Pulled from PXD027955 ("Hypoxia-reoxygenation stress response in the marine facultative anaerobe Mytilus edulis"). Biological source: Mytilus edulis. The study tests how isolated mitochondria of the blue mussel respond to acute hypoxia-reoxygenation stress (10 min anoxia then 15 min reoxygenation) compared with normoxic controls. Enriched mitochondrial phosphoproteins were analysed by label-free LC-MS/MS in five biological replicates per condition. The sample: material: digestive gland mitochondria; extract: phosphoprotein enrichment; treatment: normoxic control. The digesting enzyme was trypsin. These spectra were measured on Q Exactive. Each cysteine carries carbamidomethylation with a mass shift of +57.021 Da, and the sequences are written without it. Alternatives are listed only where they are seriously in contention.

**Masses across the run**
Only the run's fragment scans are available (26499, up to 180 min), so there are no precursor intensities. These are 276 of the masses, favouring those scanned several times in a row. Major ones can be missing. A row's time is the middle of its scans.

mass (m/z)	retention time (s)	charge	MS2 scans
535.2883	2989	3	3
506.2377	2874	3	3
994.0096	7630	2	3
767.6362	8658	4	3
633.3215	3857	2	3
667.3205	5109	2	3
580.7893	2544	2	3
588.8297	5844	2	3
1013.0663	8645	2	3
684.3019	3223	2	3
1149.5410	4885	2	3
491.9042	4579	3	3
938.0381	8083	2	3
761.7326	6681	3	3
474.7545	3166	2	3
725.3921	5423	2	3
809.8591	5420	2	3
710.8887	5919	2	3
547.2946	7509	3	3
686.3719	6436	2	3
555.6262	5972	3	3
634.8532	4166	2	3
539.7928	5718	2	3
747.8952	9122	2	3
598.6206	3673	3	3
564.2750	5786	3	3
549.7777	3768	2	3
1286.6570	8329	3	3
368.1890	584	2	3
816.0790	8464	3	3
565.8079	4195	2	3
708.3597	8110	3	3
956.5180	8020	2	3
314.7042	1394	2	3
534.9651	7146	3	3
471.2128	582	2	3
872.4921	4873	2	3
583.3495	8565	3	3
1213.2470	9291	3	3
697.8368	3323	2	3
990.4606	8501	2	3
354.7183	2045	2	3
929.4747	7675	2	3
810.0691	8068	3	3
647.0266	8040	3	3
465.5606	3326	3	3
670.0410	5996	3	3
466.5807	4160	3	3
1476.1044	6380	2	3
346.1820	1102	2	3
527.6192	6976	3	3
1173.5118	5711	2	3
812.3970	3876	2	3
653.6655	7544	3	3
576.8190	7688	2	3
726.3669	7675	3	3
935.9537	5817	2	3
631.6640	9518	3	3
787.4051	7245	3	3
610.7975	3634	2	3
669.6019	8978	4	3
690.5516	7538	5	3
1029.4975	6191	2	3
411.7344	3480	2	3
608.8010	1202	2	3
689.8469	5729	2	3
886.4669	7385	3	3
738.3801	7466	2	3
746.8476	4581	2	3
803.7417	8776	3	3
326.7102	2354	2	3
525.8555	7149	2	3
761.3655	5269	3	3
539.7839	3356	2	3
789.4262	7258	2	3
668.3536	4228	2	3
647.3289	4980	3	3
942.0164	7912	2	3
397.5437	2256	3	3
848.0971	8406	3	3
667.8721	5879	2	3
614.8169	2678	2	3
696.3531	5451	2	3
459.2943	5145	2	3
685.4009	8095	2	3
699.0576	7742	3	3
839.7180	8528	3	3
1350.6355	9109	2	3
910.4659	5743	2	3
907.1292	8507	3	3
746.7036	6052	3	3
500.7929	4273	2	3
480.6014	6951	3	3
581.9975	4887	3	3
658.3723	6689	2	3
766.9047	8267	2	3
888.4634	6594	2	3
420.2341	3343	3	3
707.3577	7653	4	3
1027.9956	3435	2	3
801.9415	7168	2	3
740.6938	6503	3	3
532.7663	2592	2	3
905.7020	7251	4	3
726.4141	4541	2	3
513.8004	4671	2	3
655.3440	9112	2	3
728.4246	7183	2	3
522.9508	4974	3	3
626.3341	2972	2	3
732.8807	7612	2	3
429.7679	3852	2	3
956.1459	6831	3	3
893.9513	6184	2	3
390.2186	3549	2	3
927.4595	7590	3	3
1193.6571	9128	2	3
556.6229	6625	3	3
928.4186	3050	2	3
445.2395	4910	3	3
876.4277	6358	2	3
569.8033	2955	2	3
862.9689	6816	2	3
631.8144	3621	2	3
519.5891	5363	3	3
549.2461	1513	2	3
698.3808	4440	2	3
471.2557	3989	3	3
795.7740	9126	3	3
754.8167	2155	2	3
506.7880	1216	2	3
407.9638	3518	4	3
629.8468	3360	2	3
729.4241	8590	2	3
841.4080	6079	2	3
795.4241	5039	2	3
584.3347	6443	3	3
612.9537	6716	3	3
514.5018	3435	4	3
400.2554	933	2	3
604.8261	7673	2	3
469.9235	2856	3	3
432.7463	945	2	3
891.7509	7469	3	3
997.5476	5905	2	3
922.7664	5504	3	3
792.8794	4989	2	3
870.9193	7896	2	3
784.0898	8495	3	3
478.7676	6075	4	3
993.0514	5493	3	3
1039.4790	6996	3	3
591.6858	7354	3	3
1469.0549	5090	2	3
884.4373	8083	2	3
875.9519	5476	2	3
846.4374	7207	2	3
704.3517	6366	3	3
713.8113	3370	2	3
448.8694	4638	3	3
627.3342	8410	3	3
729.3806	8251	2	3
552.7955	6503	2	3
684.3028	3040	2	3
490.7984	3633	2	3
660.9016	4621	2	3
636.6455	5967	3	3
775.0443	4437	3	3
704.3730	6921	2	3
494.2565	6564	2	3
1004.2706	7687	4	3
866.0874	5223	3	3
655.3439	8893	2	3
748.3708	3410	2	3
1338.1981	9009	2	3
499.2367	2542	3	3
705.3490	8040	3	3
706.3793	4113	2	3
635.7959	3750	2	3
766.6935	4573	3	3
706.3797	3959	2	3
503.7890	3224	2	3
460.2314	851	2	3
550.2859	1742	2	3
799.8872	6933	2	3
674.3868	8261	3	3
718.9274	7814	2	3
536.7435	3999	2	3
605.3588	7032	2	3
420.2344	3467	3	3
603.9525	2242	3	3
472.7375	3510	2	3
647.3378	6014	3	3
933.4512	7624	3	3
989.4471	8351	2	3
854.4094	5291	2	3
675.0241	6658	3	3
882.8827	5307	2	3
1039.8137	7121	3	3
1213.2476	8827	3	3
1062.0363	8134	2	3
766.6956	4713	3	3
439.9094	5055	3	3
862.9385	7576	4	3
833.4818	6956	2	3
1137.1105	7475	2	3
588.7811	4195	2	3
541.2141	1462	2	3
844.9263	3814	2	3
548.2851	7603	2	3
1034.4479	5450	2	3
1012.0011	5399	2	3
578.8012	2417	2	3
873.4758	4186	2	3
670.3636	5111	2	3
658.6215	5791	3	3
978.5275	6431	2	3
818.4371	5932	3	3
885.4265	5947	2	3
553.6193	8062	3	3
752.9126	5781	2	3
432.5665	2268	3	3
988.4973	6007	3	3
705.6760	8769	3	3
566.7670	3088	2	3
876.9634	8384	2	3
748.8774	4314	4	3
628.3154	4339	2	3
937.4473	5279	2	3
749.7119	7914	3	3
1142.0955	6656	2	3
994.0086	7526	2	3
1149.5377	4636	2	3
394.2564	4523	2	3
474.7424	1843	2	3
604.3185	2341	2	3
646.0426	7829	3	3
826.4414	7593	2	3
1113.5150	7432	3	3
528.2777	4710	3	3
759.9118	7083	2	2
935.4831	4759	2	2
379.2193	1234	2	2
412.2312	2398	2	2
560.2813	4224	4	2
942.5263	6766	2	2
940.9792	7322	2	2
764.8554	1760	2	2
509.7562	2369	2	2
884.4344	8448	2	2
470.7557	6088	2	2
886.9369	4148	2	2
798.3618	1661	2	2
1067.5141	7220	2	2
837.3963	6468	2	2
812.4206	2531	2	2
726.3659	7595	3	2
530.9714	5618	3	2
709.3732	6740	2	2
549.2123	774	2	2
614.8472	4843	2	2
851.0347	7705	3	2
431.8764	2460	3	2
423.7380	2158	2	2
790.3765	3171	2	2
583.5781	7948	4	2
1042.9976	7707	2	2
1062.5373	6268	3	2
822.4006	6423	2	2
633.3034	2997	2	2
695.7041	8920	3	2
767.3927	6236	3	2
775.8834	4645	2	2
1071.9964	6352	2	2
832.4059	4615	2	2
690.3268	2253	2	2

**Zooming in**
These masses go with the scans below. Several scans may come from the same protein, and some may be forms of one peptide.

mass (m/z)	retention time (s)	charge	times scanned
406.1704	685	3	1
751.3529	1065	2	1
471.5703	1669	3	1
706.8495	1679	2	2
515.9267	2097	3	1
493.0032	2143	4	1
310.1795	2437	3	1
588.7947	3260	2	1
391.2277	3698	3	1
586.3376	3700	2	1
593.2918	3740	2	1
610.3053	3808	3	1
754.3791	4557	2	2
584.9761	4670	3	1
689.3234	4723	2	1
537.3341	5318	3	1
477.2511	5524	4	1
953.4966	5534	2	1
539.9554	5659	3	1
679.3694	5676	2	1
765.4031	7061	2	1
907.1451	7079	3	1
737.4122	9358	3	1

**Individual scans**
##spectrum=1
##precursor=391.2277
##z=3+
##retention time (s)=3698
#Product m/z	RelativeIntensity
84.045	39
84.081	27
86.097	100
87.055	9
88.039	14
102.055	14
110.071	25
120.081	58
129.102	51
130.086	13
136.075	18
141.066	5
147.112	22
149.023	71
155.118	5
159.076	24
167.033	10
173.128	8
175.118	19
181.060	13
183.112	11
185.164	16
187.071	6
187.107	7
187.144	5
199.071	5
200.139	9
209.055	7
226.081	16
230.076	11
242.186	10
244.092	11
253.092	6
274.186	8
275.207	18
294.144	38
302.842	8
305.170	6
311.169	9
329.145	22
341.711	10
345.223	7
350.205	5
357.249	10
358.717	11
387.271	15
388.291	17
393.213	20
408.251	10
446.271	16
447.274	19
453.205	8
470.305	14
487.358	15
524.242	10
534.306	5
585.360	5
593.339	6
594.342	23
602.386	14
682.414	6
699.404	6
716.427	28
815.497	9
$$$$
Interpretation: ENIVNDVIKK, 99%
From: TRAP1 (MEDL_12079, A0A8S3QNR0)
Ions assigned: y1 at 147.112, y2 at 275.207, y3 at 388.291, y4 at 487.358, y5 at 602.386, y6 at 716.427, y6++ at 358.717, y7 at 815.497, y7++ at 408.251, b2 at 244.092, y1-H2O at 129.102, y1-NH3 at 130.086, y5-NH3 at 585.360, y6-NH3 at 699.404, y6-NH3++ at 350.205, b2-H2O at 226.081, a1 at 102.055, int VND at 329.145, immonium E-H2O at 84.045, immonium K-NH3 at 84.081, immonium L/I at 86.097, immonium N at 87.055, immonium D at 88.039

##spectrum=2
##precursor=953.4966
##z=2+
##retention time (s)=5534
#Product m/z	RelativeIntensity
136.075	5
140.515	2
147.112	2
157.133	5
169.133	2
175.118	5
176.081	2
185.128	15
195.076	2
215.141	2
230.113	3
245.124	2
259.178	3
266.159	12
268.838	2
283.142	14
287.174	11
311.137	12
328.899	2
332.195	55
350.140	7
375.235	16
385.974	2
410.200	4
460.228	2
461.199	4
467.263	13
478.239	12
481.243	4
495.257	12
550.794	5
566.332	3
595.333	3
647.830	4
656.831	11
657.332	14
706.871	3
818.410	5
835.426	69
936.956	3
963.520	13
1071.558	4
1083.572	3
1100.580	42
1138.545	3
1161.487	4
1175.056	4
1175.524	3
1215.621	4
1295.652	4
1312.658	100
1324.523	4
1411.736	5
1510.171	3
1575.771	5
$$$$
Interpretation: ALFYVPDHKPTFDLSR, 99%
From: TRAP1 (MEDL_12079, A0A8S3QNR0)
Ions assigned: y1 at 175.118, y3 at 375.235, y7 at 835.426, y8 at 963.520, y9 at 1100.580, y9++ at 550.794, y11 at 1312.658, y11++ at 656.831, y12 at 1411.736, b2 at 185.128, b3 at 332.195, b4 at 495.257, b9 at 1071.558, y2-NH3 at 245.124, y11-H2O++ at 647.830, a2 at 157.133, a4 at 467.263, int HK at 266.159, int FY-CO at 283.142, int FY at 311.137, int PTFD at 461.199, int PDHK at 478.239, immonium Y at 136.075, y11++ iso1 at 657.332

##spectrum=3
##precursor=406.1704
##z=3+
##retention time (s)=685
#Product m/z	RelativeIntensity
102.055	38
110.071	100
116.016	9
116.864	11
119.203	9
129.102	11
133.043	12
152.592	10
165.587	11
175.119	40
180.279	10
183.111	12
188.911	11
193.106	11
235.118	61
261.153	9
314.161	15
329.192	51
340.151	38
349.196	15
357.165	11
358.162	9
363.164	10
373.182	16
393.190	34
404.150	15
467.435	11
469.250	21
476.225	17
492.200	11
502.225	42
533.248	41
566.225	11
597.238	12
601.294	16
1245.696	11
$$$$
Interpretation: HPPCQGM(+15.99)AM(+15.99)R, 95%
From: SHSP domain-containing protein (MEDL_36713, A0A8S3SYN5)
Ions assigned: y1 at 175.119, y3 at 393.190, y5 at 597.238, b2 at 235.118, b4 at 492.200, y3-CH4SO at 329.192, y4-CH4SO at 476.225, y5-CH4SO at 533.248, b3-H2O at 314.161, b7-NH3++ at 404.150, immonium H at 110.071, immonium C(cam) at 133.043

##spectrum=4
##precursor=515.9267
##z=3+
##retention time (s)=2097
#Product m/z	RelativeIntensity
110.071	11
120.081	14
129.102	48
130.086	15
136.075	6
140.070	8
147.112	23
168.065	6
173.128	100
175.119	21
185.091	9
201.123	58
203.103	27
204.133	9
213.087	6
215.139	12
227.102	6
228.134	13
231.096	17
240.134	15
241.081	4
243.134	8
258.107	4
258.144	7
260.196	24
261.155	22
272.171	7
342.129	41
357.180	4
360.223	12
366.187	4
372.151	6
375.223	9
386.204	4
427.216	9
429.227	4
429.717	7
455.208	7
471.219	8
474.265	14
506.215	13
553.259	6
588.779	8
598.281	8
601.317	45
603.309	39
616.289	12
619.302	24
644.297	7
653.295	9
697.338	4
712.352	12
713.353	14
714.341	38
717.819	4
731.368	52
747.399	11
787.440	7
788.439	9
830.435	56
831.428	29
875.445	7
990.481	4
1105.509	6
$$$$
Interpretation: TEEKQVTEPEDIK, 99%
From: SLC39A7 (MEDL_18803, A0A8S3R576)
Ions assigned: y1 at 147.112, y2 at 260.196, y3 at 375.223, y5 at 601.317, b2 at 231.096, b5 at 616.289, y1-H2O at 129.102, y1-NH3 at 130.086, y6-H2O at 712.352, y12-NH3++ at 714.341, b2-H2O at 213.087, b3-H2O at 342.129, b5-H2O at 598.281, a2 at 203.103, int EKQ at 386.204, int VTEP at 427.216
Apparently also in the isolation window: SLVQENVGGK [z=2] - b2 at 201.123, y2 at 204.133, y3 at 261.155, y4 at 360.223, y5 at 474.265, y6 at 603.309, y7 at 731.368, y8 at 830.435

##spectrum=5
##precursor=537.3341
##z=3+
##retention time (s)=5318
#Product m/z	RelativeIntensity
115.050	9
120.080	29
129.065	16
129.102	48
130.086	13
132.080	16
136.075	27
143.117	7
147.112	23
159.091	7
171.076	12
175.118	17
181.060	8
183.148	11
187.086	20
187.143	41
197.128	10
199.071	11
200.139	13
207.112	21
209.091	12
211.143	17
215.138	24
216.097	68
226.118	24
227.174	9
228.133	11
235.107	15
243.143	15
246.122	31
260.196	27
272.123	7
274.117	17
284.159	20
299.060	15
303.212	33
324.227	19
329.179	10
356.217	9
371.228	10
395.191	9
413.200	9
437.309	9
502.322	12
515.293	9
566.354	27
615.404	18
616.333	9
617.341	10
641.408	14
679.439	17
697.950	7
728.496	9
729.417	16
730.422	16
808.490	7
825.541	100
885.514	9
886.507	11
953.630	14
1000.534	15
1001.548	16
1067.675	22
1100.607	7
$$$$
Interpretation: TNITINKPLLLEIK, 99%
From: Guanylate cyclase (MEDL_48996, A0A8S3TZ56)
Ions assigned: y1 at 147.112, y2 at 260.196, y4 at 502.322, y5 at 615.404, y6 at 728.496, y7 at 825.541, y8 at 953.630, y9 at 1067.675, y11++ at 641.408, y12++ at 697.950, b2 at 216.097, b3 at 329.179, y1-H2O at 129.102, y1-NH3 at 130.086, y3-H2O at 371.228, b2-NH3 at 199.071, b4-NH3 at 413.200, int PLL at 324.227, int LLE at 356.217, int PLLL at 437.309, int PLLLE at 566.354, int PLLLEI at 679.439

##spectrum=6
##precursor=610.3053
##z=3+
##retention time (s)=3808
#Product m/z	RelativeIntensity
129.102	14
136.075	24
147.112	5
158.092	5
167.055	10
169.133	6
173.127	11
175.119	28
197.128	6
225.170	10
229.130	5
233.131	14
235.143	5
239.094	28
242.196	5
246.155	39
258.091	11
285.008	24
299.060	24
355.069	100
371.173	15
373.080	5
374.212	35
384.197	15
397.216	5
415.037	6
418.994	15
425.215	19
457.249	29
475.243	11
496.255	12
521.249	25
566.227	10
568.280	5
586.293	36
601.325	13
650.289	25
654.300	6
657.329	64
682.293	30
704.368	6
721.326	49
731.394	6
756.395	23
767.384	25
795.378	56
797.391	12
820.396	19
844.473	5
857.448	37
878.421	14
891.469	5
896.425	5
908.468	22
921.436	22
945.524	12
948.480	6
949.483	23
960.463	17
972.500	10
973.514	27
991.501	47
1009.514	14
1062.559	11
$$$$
Interpretation: LSSHPCIITVAEM(+15.99)GAAR, 99%
From: TRAP1 (MEDL_12079, A0A8S3QNR0)
Ions assigned: y1 at 175.119, y2 at 246.155, y4 at 374.212, y5 at 521.249, y6 at 650.289, y7 at 721.326, y8 at 820.396, y9 at 921.436, b4 at 425.215, b6 at 682.293, b7 at 795.378, b8 at 908.468, b9 at 1009.514, y1-NH3 at 158.092, y2-NH3 at 229.130, y5-CH4SO at 457.249, y6-CH4SO at 586.293, y7-CH4SO at 657.329, y8-CH4SO at 756.395, y9-CH4SO at 857.448, b9-H2O at 991.501, b9-H2O++ at 496.255, a2 at 173.127, a4 at 397.216, a6 at 654.300, a7 at 767.384, int PCI at 371.173

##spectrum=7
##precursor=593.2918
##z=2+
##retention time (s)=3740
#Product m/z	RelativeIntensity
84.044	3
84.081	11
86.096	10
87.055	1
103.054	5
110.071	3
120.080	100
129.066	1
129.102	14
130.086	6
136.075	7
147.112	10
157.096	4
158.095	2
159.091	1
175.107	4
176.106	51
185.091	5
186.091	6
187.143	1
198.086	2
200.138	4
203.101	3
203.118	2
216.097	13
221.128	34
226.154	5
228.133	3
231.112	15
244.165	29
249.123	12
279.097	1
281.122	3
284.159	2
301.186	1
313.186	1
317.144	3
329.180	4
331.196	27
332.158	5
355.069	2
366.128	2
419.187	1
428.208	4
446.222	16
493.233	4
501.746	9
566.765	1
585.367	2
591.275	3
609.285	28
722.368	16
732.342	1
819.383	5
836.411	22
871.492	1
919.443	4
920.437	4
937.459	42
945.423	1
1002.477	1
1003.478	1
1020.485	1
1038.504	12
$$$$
Interpretation: FTTNLYDSPK, 99%
From: TRAP1 (MEDL_12079, A0A8S3QNR0)
Ions assigned: y1 at 147.112, y2 at 244.165, y3 at 331.196, y4 at 446.222, y5 at 609.285, y6 at 722.368, y7 at 836.411, y8 at 937.459, y9 at 1038.504, b2 at 249.123, y1-H2O at 129.102, y1-NH3 at 130.086, y2-H2O at 226.154, y3-H2O at 313.186, y4-H2O at 428.208, y5-H2O at 591.275, y7-NH3 at 819.383, y8-H2O at 919.443, y8-NH3 at 920.437, b2-H2O at 231.112, b3-H2O at 332.158, a2 at 221.128, int SP-CO at 157.096, int TT-CO at 175.107, int SP at 185.091, int TN-H2O at 198.086, int NL-CO at 200.138, int TT at 203.101, int TN at 216.097, int NL at 228.133, int YD at 279.097, int TTN at 317.144, int TNL at 329.180, int YDS at 366.128, immonium K-NH3 at 84.081, immonium L/I at 86.096, immonium N at 87.055, immonium F at 120.080, immonium Y at 136.075

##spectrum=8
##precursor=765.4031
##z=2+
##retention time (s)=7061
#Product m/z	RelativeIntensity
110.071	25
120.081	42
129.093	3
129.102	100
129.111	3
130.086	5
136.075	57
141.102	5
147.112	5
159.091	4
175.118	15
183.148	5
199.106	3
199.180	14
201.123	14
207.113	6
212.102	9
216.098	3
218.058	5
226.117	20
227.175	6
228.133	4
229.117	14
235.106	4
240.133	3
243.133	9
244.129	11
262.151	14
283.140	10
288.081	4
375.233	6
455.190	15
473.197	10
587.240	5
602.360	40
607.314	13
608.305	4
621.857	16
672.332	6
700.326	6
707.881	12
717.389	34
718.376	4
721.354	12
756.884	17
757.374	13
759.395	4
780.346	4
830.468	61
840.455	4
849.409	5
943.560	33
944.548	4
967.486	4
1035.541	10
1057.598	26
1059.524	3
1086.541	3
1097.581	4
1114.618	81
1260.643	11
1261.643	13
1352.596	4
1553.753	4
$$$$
Interpretation: DGDKGNILDNLLSR, 99%
From: Guanylate cyclase (MEDL_48996, A0A8S3TZ56)
Ions assigned: y1 at 175.118, y2 at 262.151, y3 at 375.233, y5 at 602.360, y6 at 717.389, y7 at 830.468, y8 at 943.560, y9 at 1057.598, y10 at 1114.618, y11++ at 621.857, y13++ at 707.881, b3 at 288.081, b5 at 473.197, b6 at 587.240, b7 at 700.326, y10-NH3 at 1097.581, b5-H2O at 455.190, a7 at 672.332, precursor-NH3++ at 756.884, int IL-CO at 199.180, int LS at 201.123, int IL at 227.175, int NI at 228.133, int LD at 229.117, int DK at 244.129, immonium R at 129.111

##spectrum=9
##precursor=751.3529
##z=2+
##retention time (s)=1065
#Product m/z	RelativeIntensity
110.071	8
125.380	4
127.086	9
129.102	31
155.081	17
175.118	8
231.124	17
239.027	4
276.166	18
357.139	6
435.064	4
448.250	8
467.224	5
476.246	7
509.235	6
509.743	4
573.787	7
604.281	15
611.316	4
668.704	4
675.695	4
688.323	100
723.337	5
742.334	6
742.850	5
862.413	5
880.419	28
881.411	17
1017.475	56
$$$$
Interpretation: GPSDKHEFQAETR, 99%
From: TRAP1 (MEDL_12079, A0A8S3QNR0)
Ions assigned: y1 at 175.118, y2 at 276.166, y4 at 476.246, y7 at 880.419, y8 at 1017.475, y8++ at 509.235, b2 at 155.081, b4 at 357.139, y7-H2O at 862.413, b5-H2O at 467.224, b6-H2O at 604.281, a2 at 127.086, precursor-NH3++ at 742.850, immonium H at 110.071

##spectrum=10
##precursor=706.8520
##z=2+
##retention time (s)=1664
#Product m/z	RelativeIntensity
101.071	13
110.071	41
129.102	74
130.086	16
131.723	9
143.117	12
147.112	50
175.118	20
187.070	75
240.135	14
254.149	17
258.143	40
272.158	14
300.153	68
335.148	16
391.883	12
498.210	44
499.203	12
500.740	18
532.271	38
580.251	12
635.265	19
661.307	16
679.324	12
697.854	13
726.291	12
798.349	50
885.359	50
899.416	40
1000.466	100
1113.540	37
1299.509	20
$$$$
Interpretation: EGIITTHEQEQK, 99%
From: TRAP1 (MEDL_12079, A0A8S3QNR0)
Ions assigned: y1 at 147.112, y4 at 532.271, y5 at 661.307, y7 at 899.416, y8 at 1000.466, y8++ at 500.740, y9 at 1113.540, b2 at 187.070, b3 at 300.153, y1-H2O at 129.102, y1-NH3 at 130.086, y2-NH3 at 258.143, a3 at 272.158, precursor-H2O++ at 697.854, immonium Q at 101.071, immonium H at 110.071

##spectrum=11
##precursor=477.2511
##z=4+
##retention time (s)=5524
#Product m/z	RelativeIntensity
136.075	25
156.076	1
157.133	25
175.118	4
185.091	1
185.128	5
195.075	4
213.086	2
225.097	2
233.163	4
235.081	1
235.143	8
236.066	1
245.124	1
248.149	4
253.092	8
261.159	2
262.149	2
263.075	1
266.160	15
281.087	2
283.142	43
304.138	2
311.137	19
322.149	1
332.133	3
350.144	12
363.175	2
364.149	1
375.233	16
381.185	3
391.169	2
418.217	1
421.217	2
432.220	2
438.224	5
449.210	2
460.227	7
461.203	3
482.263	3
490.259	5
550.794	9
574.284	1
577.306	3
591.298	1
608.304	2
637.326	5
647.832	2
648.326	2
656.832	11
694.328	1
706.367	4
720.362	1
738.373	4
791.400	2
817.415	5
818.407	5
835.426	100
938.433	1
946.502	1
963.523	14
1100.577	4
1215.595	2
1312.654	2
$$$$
The same neutral mass as scan 2, at another charge and at about the same time. Recurring here: scan 2's y1, y3, y7, y8, y9, y9++, y11 and y11++.
Interpretation: ALFYVPDHKPTFDLSR, 99%
From: TRAP1 (MEDL_12079, A0A8S3QNR0)
Ions assigned: y1 at 175.118, y2 at 262.149, y3 at 375.233, y4 at 490.259, y5 at 637.326, y6 at 738.373, y7 at 835.426, y7++ at 418.217, y8 at 963.523, y8++ at 482.263, y9 at 1100.577, y9++ at 550.794, y10 at 1215.595, y10++ at 608.304, y11 at 1312.654, y11++ at 656.832, y11+++ at 438.224, y12++ at 706.367, b2 at 185.128, y2-NH3 at 245.124, y6-H2O at 720.362, y7-H2O at 817.415, y7-NH3 at 818.407, y8-NH3 at 946.502, y11-H2O++ at 647.832, a2 at 157.133, int PD-CO at 185.091, int PD at 213.086, int DH-CO at 225.097, int LF-CO at 233.163, int DH at 253.092, int LF at 261.159, int HK at 266.160, int FY-CO at 283.142, int FY at 311.137, int PDH at 350.144, int TFD at 364.149, int DHK at 381.185, int VPDH at 449.210, int PTFD at 461.203, int PTFDL at 574.284, immonium Y at 136.075

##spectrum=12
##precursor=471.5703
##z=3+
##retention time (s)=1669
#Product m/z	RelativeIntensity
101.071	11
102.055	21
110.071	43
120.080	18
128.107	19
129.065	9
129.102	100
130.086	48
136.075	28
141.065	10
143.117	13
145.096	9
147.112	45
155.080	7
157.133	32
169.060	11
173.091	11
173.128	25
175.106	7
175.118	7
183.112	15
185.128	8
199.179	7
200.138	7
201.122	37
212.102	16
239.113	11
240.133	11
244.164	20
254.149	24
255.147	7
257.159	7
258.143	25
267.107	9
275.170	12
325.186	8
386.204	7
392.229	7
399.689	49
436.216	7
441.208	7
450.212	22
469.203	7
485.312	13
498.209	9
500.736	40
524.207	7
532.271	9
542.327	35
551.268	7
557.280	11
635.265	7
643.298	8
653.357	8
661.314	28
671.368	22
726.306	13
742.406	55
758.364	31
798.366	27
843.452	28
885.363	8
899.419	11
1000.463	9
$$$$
Same neutral mass as scan 10, at another charge and at about the same time. The peaks in common include that scan's y1, y4, y5, y7, y8 and y8++.
Interpretation: EGIITTHEQEQK, 99%
From: TRAP1 (MEDL_12079, A0A8S3QNR0)
Ions assigned: y1 at 147.112, y2 at 275.170, y4 at 532.271, y5 at 661.314, y6 at 798.366, y6++ at 399.689, y7 at 899.419, y7++ at 450.212, y8 at 1000.463, y8++ at 500.736, y9++ at 557.280, y1-H2O at 129.102, y1-NH3 at 130.086, y2-H2O at 257.159, y2-NH3 at 258.143, y3-H2O at 386.204, y5-H2O at 643.298, y7-H2O++ at 441.208, b2-H2O at 169.060, a1 at 102.055, int TTHE at 469.203, int HEQE at 524.207, immonium Q at 101.071, immonium H at 110.071

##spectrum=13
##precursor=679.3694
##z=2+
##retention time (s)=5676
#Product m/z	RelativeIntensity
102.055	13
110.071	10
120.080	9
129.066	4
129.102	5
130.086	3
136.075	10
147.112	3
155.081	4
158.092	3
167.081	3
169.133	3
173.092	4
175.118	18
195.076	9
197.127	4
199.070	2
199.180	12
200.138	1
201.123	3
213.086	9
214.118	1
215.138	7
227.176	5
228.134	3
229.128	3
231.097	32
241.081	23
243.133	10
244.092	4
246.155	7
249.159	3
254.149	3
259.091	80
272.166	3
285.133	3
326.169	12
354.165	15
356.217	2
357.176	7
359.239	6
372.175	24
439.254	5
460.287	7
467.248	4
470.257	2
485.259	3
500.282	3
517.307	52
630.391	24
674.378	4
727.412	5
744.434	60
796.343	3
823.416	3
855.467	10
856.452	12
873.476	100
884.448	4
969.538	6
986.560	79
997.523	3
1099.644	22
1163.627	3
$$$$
Interpretation: EEIIENLGTIAR, 99%
From: TRAP1 (MEDL_12079, A0A8S3QNR0)
Ions assigned: y1 at 175.118, y2 at 246.155, y3 at 359.239, y4 at 460.287, y5 at 517.307, y6 at 630.391, y7 at 744.434, y8 at 873.476, y9 at 986.560, y10 at 1099.644, b2 at 259.091, b3 at 372.175, b4 at 485.259, y1-NH3 at 158.092, y2-NH3 at 229.128, y5-NH3 at 500.282, y7-NH3 at 727.412, y8-H2O at 855.467, y8-NH3 at 856.452, y9-NH3 at 969.538, b2-H2O at 241.081, b3-H2O at 354.165, b4-H2O at 467.248, b7-H2O at 823.416, a1 at 102.055, a2 at 231.097, int TI-H2O at 197.127, int II-CO at 199.180, int NL-CO at 200.138, int TI at 215.138, int II at 227.176, int NL at 228.134, int EI at 243.133, int EN at 244.092, int EII at 356.217, int IEN at 357.176, int IIEN at 470.257

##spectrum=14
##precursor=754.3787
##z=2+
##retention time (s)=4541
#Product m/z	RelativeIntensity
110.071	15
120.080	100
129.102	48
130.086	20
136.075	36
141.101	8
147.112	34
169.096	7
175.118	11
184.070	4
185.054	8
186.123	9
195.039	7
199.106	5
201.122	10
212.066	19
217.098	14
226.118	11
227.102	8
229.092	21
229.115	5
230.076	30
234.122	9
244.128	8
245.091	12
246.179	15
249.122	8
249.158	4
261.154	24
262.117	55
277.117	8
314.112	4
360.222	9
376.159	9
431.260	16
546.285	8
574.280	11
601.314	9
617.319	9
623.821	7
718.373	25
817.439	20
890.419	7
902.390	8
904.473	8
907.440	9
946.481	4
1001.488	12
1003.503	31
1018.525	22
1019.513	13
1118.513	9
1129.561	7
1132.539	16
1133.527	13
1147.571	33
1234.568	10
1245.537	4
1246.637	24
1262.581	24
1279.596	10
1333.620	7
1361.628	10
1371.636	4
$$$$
Interpretation: FNVENFRPEEVK, 99%
From: SHSP domain-containing protein (MEDL_36713, A0A8S3SYN5)
Ions assigned: y1 at 147.112, y2 at 246.179, y5 at 601.314, y7 at 904.473, y8 at 1018.525, y9 at 1147.571, y9++ at 574.280, y10 at 1246.637, y10++ at 623.821, b2 at 262.117, b7 at 907.440, b9 at 1133.527, b10 at 1262.581, b11 at 1361.628, y1-H2O at 129.102, y1-NH3 at 130.086, y8-NH3 at 1001.488, y9-H2O at 1129.561, b2-NH3 at 245.091, b7-NH3 at 890.419, b10-NH3 at 1245.537, a2 at 234.122, int PE-CO at 199.106, int VE-CO at 201.122, int PE at 227.102, int VE at 229.115, immonium F at 120.080

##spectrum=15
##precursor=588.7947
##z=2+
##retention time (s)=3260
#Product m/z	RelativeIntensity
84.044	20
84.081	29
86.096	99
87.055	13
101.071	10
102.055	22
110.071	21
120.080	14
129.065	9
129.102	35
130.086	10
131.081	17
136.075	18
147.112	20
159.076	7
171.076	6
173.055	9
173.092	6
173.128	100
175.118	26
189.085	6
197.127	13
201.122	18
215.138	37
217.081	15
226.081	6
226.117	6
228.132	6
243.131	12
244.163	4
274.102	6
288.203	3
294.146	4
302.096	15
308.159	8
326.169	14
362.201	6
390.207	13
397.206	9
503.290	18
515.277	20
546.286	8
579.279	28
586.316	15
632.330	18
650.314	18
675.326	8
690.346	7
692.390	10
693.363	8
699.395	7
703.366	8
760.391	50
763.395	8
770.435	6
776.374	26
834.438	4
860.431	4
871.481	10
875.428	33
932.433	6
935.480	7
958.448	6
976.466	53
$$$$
Interpretation: SITDGAEITNR, 99%
From: Guanylate cyclase (MEDL_48996, A0A8S3TZ56)
Ions assigned: y1 at 175.118, y3 at 390.207, y4 at 503.290, y5 at 632.330, y6 at 703.366, y7 at 760.391, y9 at 976.466, b2 at 201.122, y5-NH3++ at 308.159, y9-H2O at 958.448, a2 at 173.128, int GA-CO at 101.071, int GA at 129.065, int DG at 173.055, int TD-CO at 189.085, int IT-H2O at 197.127, int IT at 215.138, int TD at 217.081, int EI at 243.131, int TDG at 274.102, immonium E-H2O at 84.044, immonium L/I at 86.096, immonium N at 87.055, immonium E at 102.055

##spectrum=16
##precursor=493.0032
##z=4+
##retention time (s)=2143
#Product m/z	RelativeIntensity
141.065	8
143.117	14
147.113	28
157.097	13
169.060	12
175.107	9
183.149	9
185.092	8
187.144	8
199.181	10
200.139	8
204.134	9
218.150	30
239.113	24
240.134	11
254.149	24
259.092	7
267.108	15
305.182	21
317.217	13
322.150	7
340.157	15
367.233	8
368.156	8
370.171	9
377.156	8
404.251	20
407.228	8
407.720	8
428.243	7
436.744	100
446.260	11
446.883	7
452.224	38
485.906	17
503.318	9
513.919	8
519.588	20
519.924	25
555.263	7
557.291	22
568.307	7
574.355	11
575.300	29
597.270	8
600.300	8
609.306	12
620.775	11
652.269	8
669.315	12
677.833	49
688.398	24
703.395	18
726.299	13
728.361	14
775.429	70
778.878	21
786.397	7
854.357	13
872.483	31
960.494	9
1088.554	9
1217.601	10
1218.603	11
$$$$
Relative to scan 10, this peptide measures about 556.29 Da heavier. Recurring here: that scan's y1. Moved by the same mass, divided by the ion's charge: that scan's y4 to 1088.554 (y9 here), y5 to 1217.601 (y10 here), y8++ to 778.878 (y13++ here).
Interpretation: EGIITTHEQEQKEEVAK, 99%
From: TRAP1 (MEDL_12079, A0A8S3QNR0)
Ions assigned: y1 at 147.113, y2 at 218.150, y3 at 317.217, y4 at 446.260, y5 at 575.300, y6 at 703.395, y8 at 960.494, y9 at 1088.554, y10 at 1217.601, y10++ at 609.306, y11++ at 677.833, y11+++ at 452.224, y12++ at 728.361, y12+++ at 485.906, y13++ at 778.878, y13+++ at 519.588, y2-H2O at 200.139, y7-H2O++ at 407.228, y7-NH3++ at 407.720, y10-H2O++ at 600.300, y11-NH3++ at 669.315, b2-H2O at 169.060, int THE at 368.156, y13+++ iso1 at 519.924, y10 iso1 at 1218.603

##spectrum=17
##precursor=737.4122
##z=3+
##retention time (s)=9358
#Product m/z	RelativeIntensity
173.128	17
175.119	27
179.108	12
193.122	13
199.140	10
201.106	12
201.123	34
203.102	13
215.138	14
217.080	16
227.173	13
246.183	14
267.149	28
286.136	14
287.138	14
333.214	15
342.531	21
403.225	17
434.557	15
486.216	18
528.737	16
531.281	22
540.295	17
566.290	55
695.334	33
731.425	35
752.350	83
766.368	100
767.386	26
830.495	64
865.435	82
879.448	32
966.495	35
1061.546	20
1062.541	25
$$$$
Interpretation: no peptide assigned

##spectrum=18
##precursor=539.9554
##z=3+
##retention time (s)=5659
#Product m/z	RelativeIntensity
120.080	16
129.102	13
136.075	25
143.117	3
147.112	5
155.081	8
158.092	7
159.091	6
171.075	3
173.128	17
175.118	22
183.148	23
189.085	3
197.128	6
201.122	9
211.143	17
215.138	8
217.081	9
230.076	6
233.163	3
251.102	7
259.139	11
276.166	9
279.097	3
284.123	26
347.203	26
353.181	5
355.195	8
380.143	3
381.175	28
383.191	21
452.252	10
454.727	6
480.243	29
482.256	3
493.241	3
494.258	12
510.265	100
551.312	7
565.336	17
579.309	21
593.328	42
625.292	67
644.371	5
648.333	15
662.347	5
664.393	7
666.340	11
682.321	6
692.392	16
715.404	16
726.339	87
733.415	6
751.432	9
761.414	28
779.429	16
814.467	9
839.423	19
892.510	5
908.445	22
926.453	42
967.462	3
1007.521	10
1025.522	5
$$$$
Interpretation: LPPGEVVSLTDYATR, 99%
From: TRAP1 (MEDL_12079, A0A8S3QNR0)
Ions assigned: y1 at 175.118, y2 at 276.166, y3 at 347.203, y4 at 510.265, y5 at 625.292, y6 at 726.339, y7 at 839.423, y8 at 926.453, y9 at 1025.522, b2 at 211.143, b5 at 494.258, b6 at 593.328, b7 at 692.392, b8 at 779.429, b9 at 892.510, y1-NH3 at 158.092, y2-NH3 at 259.139, y4-NH3 at 493.241, y8-H2O at 908.445, y8-H2O++ at 454.727, b8-H2O at 761.414, a2 at 183.148, a6 at 565.336, a8 at 751.432, int PG at 155.081, int SL-CO at 173.128, int TD-CO at 189.085, int LT-H2O at 197.128, int SL at 201.122, int LT at 215.138, int TD at 217.081, int DY-CO at 251.102, int DY at 279.097, int PGE at 284.123, int TDY at 380.143, int PPGE at 381.175, int PGEV at 383.191, int PPGEV at 480.243, int PGEVV at 482.256, int PPGEVV at 579.309, immonium Y at 136.075

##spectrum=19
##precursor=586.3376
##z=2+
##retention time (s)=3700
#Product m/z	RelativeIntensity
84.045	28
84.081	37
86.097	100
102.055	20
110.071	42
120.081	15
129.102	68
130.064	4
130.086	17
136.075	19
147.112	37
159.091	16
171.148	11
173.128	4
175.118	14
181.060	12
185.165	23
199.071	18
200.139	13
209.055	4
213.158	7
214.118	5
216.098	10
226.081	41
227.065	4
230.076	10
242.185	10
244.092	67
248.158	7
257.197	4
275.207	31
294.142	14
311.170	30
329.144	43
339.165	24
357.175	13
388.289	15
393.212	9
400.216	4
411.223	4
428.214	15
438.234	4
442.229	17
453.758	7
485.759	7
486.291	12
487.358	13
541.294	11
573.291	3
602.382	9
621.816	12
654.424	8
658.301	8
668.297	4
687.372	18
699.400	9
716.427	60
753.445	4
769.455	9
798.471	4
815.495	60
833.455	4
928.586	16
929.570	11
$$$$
The same neutral mass as scan 1, in a different charge state and at about the same time. The peaks in common include scan 1's b2, y1, y2, y3, y4, y5, y6 and y7.
Interpretation: ENIVNDVIKK, 99%
From: TRAP1 (MEDL_12079, A0A8S3QNR0)
Ions assigned: y1 at 147.112, y2 at 275.207, y3 at 388.289, y4 at 487.358, y5 at 602.382, y6 at 716.427, y7 at 815.495, y8 at 928.586, b2 at 244.092, b3 at 357.175, y1-H2O at 129.102, y1-NH3 at 130.086, y2-H2O at 257.197, y6-NH3 at 699.400, y7-NH3 at 798.471, b2-H2O at 226.081, b2-NH3 at 227.065, b3-H2O at 339.165, b4-H2O at 438.234, a1 at 102.055, a2 at 216.098, int IV-CO at 185.165, int IV at 213.158, int VN at 214.118, int ND at 230.076, int IK at 242.185, int VND at 329.144, int VNDV at 428.214, int IVND at 442.229, immonium E-H2O at 84.045, immonium K-NH3 at 84.081, immonium L/I at 86.097
Apparently also in the isolation window: DGVKEEPM(+15.99)TPAVPLEK [z=3] - b4 at 400.216, y4 at 486.291, b6 at 658.301, y7 at 753.445

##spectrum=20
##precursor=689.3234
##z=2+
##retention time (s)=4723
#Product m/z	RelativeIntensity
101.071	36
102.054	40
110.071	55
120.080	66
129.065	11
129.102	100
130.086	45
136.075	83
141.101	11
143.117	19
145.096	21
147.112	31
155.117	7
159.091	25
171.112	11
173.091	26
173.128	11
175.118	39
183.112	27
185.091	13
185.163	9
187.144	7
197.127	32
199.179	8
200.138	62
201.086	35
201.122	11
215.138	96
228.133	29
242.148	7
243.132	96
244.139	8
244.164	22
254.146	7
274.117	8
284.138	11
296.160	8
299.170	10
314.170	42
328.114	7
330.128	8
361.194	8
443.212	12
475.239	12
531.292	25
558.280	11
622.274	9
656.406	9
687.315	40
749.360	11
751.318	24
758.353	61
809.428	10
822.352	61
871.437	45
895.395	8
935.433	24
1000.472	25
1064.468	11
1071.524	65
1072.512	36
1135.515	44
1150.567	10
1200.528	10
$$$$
Interpretation: LEAELAEM(+15.99)NWR, 99%
From: Guanylate cyclase (MEDL_48996, A0A8S3TZ56)
Ions assigned: y1 at 175.118, y2 at 361.194, y3 at 475.239, y4 at 622.274, y5 at 751.318, y6 at 822.352, y7 at 935.433, y8 at 1064.468, y9 at 1135.515, b2 at 243.132, b3 at 314.170, b4 at 443.212, y5-CH4SO at 687.315, y6-CH4SO at 758.353, y7-CH4SO at 871.437, y9-CH4SO at 1071.524, b3-H2O at 296.160, a2 at 215.138, int EAE at 330.128, immonium E at 102.054, immonium W at 159.091

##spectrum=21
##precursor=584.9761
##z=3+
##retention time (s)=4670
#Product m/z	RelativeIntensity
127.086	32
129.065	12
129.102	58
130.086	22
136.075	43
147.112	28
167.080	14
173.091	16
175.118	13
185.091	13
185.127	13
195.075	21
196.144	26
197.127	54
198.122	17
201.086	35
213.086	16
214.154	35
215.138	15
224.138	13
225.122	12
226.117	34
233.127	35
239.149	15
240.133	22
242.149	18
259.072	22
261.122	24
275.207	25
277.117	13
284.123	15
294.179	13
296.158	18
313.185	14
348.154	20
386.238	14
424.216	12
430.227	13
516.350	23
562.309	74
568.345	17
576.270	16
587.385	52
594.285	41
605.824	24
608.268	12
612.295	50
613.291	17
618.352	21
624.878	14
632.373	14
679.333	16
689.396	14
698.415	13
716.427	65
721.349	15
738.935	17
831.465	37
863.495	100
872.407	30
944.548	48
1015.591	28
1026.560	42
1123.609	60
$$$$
Interpretation: QLAETSPYFEALQKK, 99%
From: TRAP1 (MEDL_12079, A0A8S3QNR0)
Ions assigned: y1 at 147.112, y2 at 275.207, y4 at 516.350, y5 at 587.385, y6 at 716.427, y7 at 863.495, y8 at 1026.560, y9 at 1123.609, y9++ at 562.309, y10++ at 605.824, b2 at 242.149, b3 at 313.185, y1-H2O at 129.102, y1-NH3 at 130.086, y3-NH3 at 386.238, y6-H2O at 698.415, b2-H2O at 224.138, b2-NH3 at 225.122, b3-NH3 at 296.158, b4-H2O at 424.216, b6-H2O at 612.295, b8-H2O at 872.407, a2 at 214.154, int SP-H2O at 167.080, int AE-CO at 173.091, int SP at 185.091, int LA at 185.127, int AE at 201.086, int PY-CO at 233.127, int PY at 261.122, int FE at 277.117, int SPY at 348.154, int PYFEA at 608.268, int PYFEAL at 721.349, immonium Y at 136.075

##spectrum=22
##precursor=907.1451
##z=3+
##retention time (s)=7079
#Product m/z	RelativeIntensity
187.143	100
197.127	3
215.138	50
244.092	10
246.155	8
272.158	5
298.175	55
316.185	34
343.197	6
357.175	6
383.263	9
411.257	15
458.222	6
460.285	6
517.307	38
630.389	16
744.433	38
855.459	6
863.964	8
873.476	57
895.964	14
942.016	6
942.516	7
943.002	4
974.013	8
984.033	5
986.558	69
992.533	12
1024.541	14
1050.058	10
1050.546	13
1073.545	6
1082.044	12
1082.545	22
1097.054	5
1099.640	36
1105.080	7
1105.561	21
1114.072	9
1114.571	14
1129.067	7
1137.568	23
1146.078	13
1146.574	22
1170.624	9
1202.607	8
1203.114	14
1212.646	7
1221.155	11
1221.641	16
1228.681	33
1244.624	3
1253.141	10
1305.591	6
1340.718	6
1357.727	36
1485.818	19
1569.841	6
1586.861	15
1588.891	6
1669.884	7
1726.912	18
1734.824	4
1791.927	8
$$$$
Compared with scan 13, this peptide measures about 1361.69 Da heavier. Recurring here: that scan's y2, y4, y5, y6, y7, y8, y9 and y10.
Interpretation: TLTIQDTGVGM(+15.99)TKEEIIENLGTIAR, 99%
From: TRAP1 (MEDL_12079, A0A8S3QNR0)
Ions assigned: y2 at 246.155, y4 at 460.285, y5 at 517.307, y6 at 630.389, y7 at 744.433, y8 at 873.476, y9 at 986.558, y10 at 1099.640, y11 at 1228.681, y12 at 1357.727, y13 at 1485.818, y14 at 1586.861, y16++ at 895.964, y18++ at 974.013, y19++ at 1024.541, y20++ at 1082.044, y21++ at 1146.078, y22++ at 1202.607, y23++ at 1253.141, b2 at 215.138, b3 at 316.185, y8-H2O at 855.459, y14-NH3 at 1569.841, y16-CH4SO++ at 863.964, y18-CH4SO++ at 942.016, y19-CH4SO++ at 992.533, y21-CH4SO++ at 1114.072, y21-NH3++ at 1137.568, y22-CH4SO++ at 1170.624, y23-NH3++ at 1244.624, b2-H2O at 197.127, b3-H2O at 298.175, b4-H2O at 411.257, a2 at 187.143, int QD at 244.092, int LGT at 272.158, int TIQ at 343.197, int IQD at 357.175, int TIQD at 458.222, y18-CH4SO++ iso1 at 942.516, y20++ iso1 at 1082.545, y21-CH4SO++ iso1 at 1114.571, y21++ iso1 at 1146.574, y22++ iso1 at 1203.114

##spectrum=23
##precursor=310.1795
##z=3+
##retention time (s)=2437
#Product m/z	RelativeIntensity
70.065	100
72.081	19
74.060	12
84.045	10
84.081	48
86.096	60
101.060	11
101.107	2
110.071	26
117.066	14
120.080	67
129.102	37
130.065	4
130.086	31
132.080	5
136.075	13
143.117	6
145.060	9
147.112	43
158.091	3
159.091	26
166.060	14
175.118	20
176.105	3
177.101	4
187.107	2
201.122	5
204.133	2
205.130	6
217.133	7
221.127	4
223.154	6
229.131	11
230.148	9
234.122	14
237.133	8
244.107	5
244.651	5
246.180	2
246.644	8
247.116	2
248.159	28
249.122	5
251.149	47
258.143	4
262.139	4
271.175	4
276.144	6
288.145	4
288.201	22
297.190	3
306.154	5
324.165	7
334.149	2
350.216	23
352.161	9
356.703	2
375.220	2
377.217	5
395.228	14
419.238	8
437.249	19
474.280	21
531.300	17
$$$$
Interpretation: IHVSPFTK, 99%
From: Guanylate cyclase (MEDL_48996, A0A8S3TZ56)
Ions assigned: y1 at 147.112, y1++ at 74.060, y2 at 248.159, y3 at 395.228, y4++ at 246.644, b2 at 251.149, b3 at 350.216, b4 at 437.249, y1-H2O at 129.102, y1-NH3 at 130.086, y2-H2O at 230.148, y3-H2O at 377.217, b4-H2O at 419.238, a2 at 223.154, int VS at 187.107, int FT-CO at 221.127, int HV at 237.133, int FT at 249.122, int HVS-H2O at 306.154, int HVS at 324.165, immonium P at 70.065, immonium V at 72.081, immonium K-NH3 at 84.081, immonium L/I at 86.096, immonium K at 101.107, immonium H at 110.071, immonium F at 120.080

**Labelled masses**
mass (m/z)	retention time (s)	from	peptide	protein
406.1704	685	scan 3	HPPCQGM(+15.99)AM(+15.99)R	SHSP domain-containing protein (A0A8S3SYN5)
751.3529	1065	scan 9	GPSDKHEFQAETR	TRAP1 (A0A8S3QNR0)
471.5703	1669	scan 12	EGIITTHEQEQK	TRAP1 (A0A8S3QNR0)
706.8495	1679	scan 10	EGIITTHEQEQK	TRAP1 (A0A8S3QNR0)
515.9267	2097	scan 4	TEEKQVTEPEDIK	SLC39A7 (A0A8S3R576)
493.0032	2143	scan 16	EGIITTHEQEQKEEVAK	TRAP1 (A0A8S3QNR0)
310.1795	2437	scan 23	IHVSPFTK	Guanylate cyclase (A0A8S3TZ56)
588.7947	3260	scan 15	SITDGAEITNR	Guanylate cyclase (A0A8S3TZ56)
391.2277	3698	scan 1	ENIVNDVIKK	TRAP1 (A0A8S3QNR0)
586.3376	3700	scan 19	ENIVNDVIKK	TRAP1 (A0A8S3QNR0)
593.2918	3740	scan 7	FTTNLYDSPK	TRAP1 (A0A8S3QNR0)
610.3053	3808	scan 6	LSSHPCIITVAEM(+15.99)GAAR	TRAP1 (A0A8S3QNR0)
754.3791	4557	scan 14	FNVENFRPEEVK	SHSP domain-containing protein (A0A8S3SYN5)
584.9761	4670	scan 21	QLAETSPYFEALQKK	TRAP1 (A0A8S3QNR0)
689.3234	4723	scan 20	LEAELAEM(+15.99)NWR	Guanylate cyclase (A0A8S3TZ56)
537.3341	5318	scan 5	TNITINKPLLLEIK	Guanylate cyclase (A0A8S3TZ56)
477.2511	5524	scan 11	ALFYVPDHKPTFDLSR	TRAP1 (A0A8S3QNR0)
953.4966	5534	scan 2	ALFYVPDHKPTFDLSR	TRAP1 (A0A8S3QNR0)
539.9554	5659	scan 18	LPPGEVVSLTDYATR	TRAP1 (A0A8S3QNR0)
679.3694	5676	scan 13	EEIIENLGTIAR	TRAP1 (A0A8S3QNR0)
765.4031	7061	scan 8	DGDKGNILDNLLSR	Guanylate cyclase (A0A8S3TZ56)
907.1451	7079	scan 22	TLTIQDTGVGM(+15.99)TKEEIIENLGTIAR	TRAP1 (A0A8S3QNR0)
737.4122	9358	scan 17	no label	-

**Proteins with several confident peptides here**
- Scans 1, 2, 6, 7, 9, 10, 11, 12, 13, 16, 18, 19, 21 and 22: 11 peptides of TRAP1 (MEDL_12079, A0A8S3QNR0). These scans cover residues 100-112, 173-197, 288-297, 338-347, 362-377, 470-486, 495-509, 526-540 and 621-637 of its 733 residues.
- Scans 3 and 14: 2 peptides of SHSP domain-containing protein (MEDL_36713, A0A8S3SYN5). These scans cover residues 41-50 and 167-178 of its 247 residues.
- Scans 5, 8, 15, 20 and 23: 5 peptides of Guanylate cyclase (MEDL_48996, A0A8S3TZ56). These scans cover residues 357-367, 484-494, 567-580, 806-819 and 1014-1021 of its 1066 residues.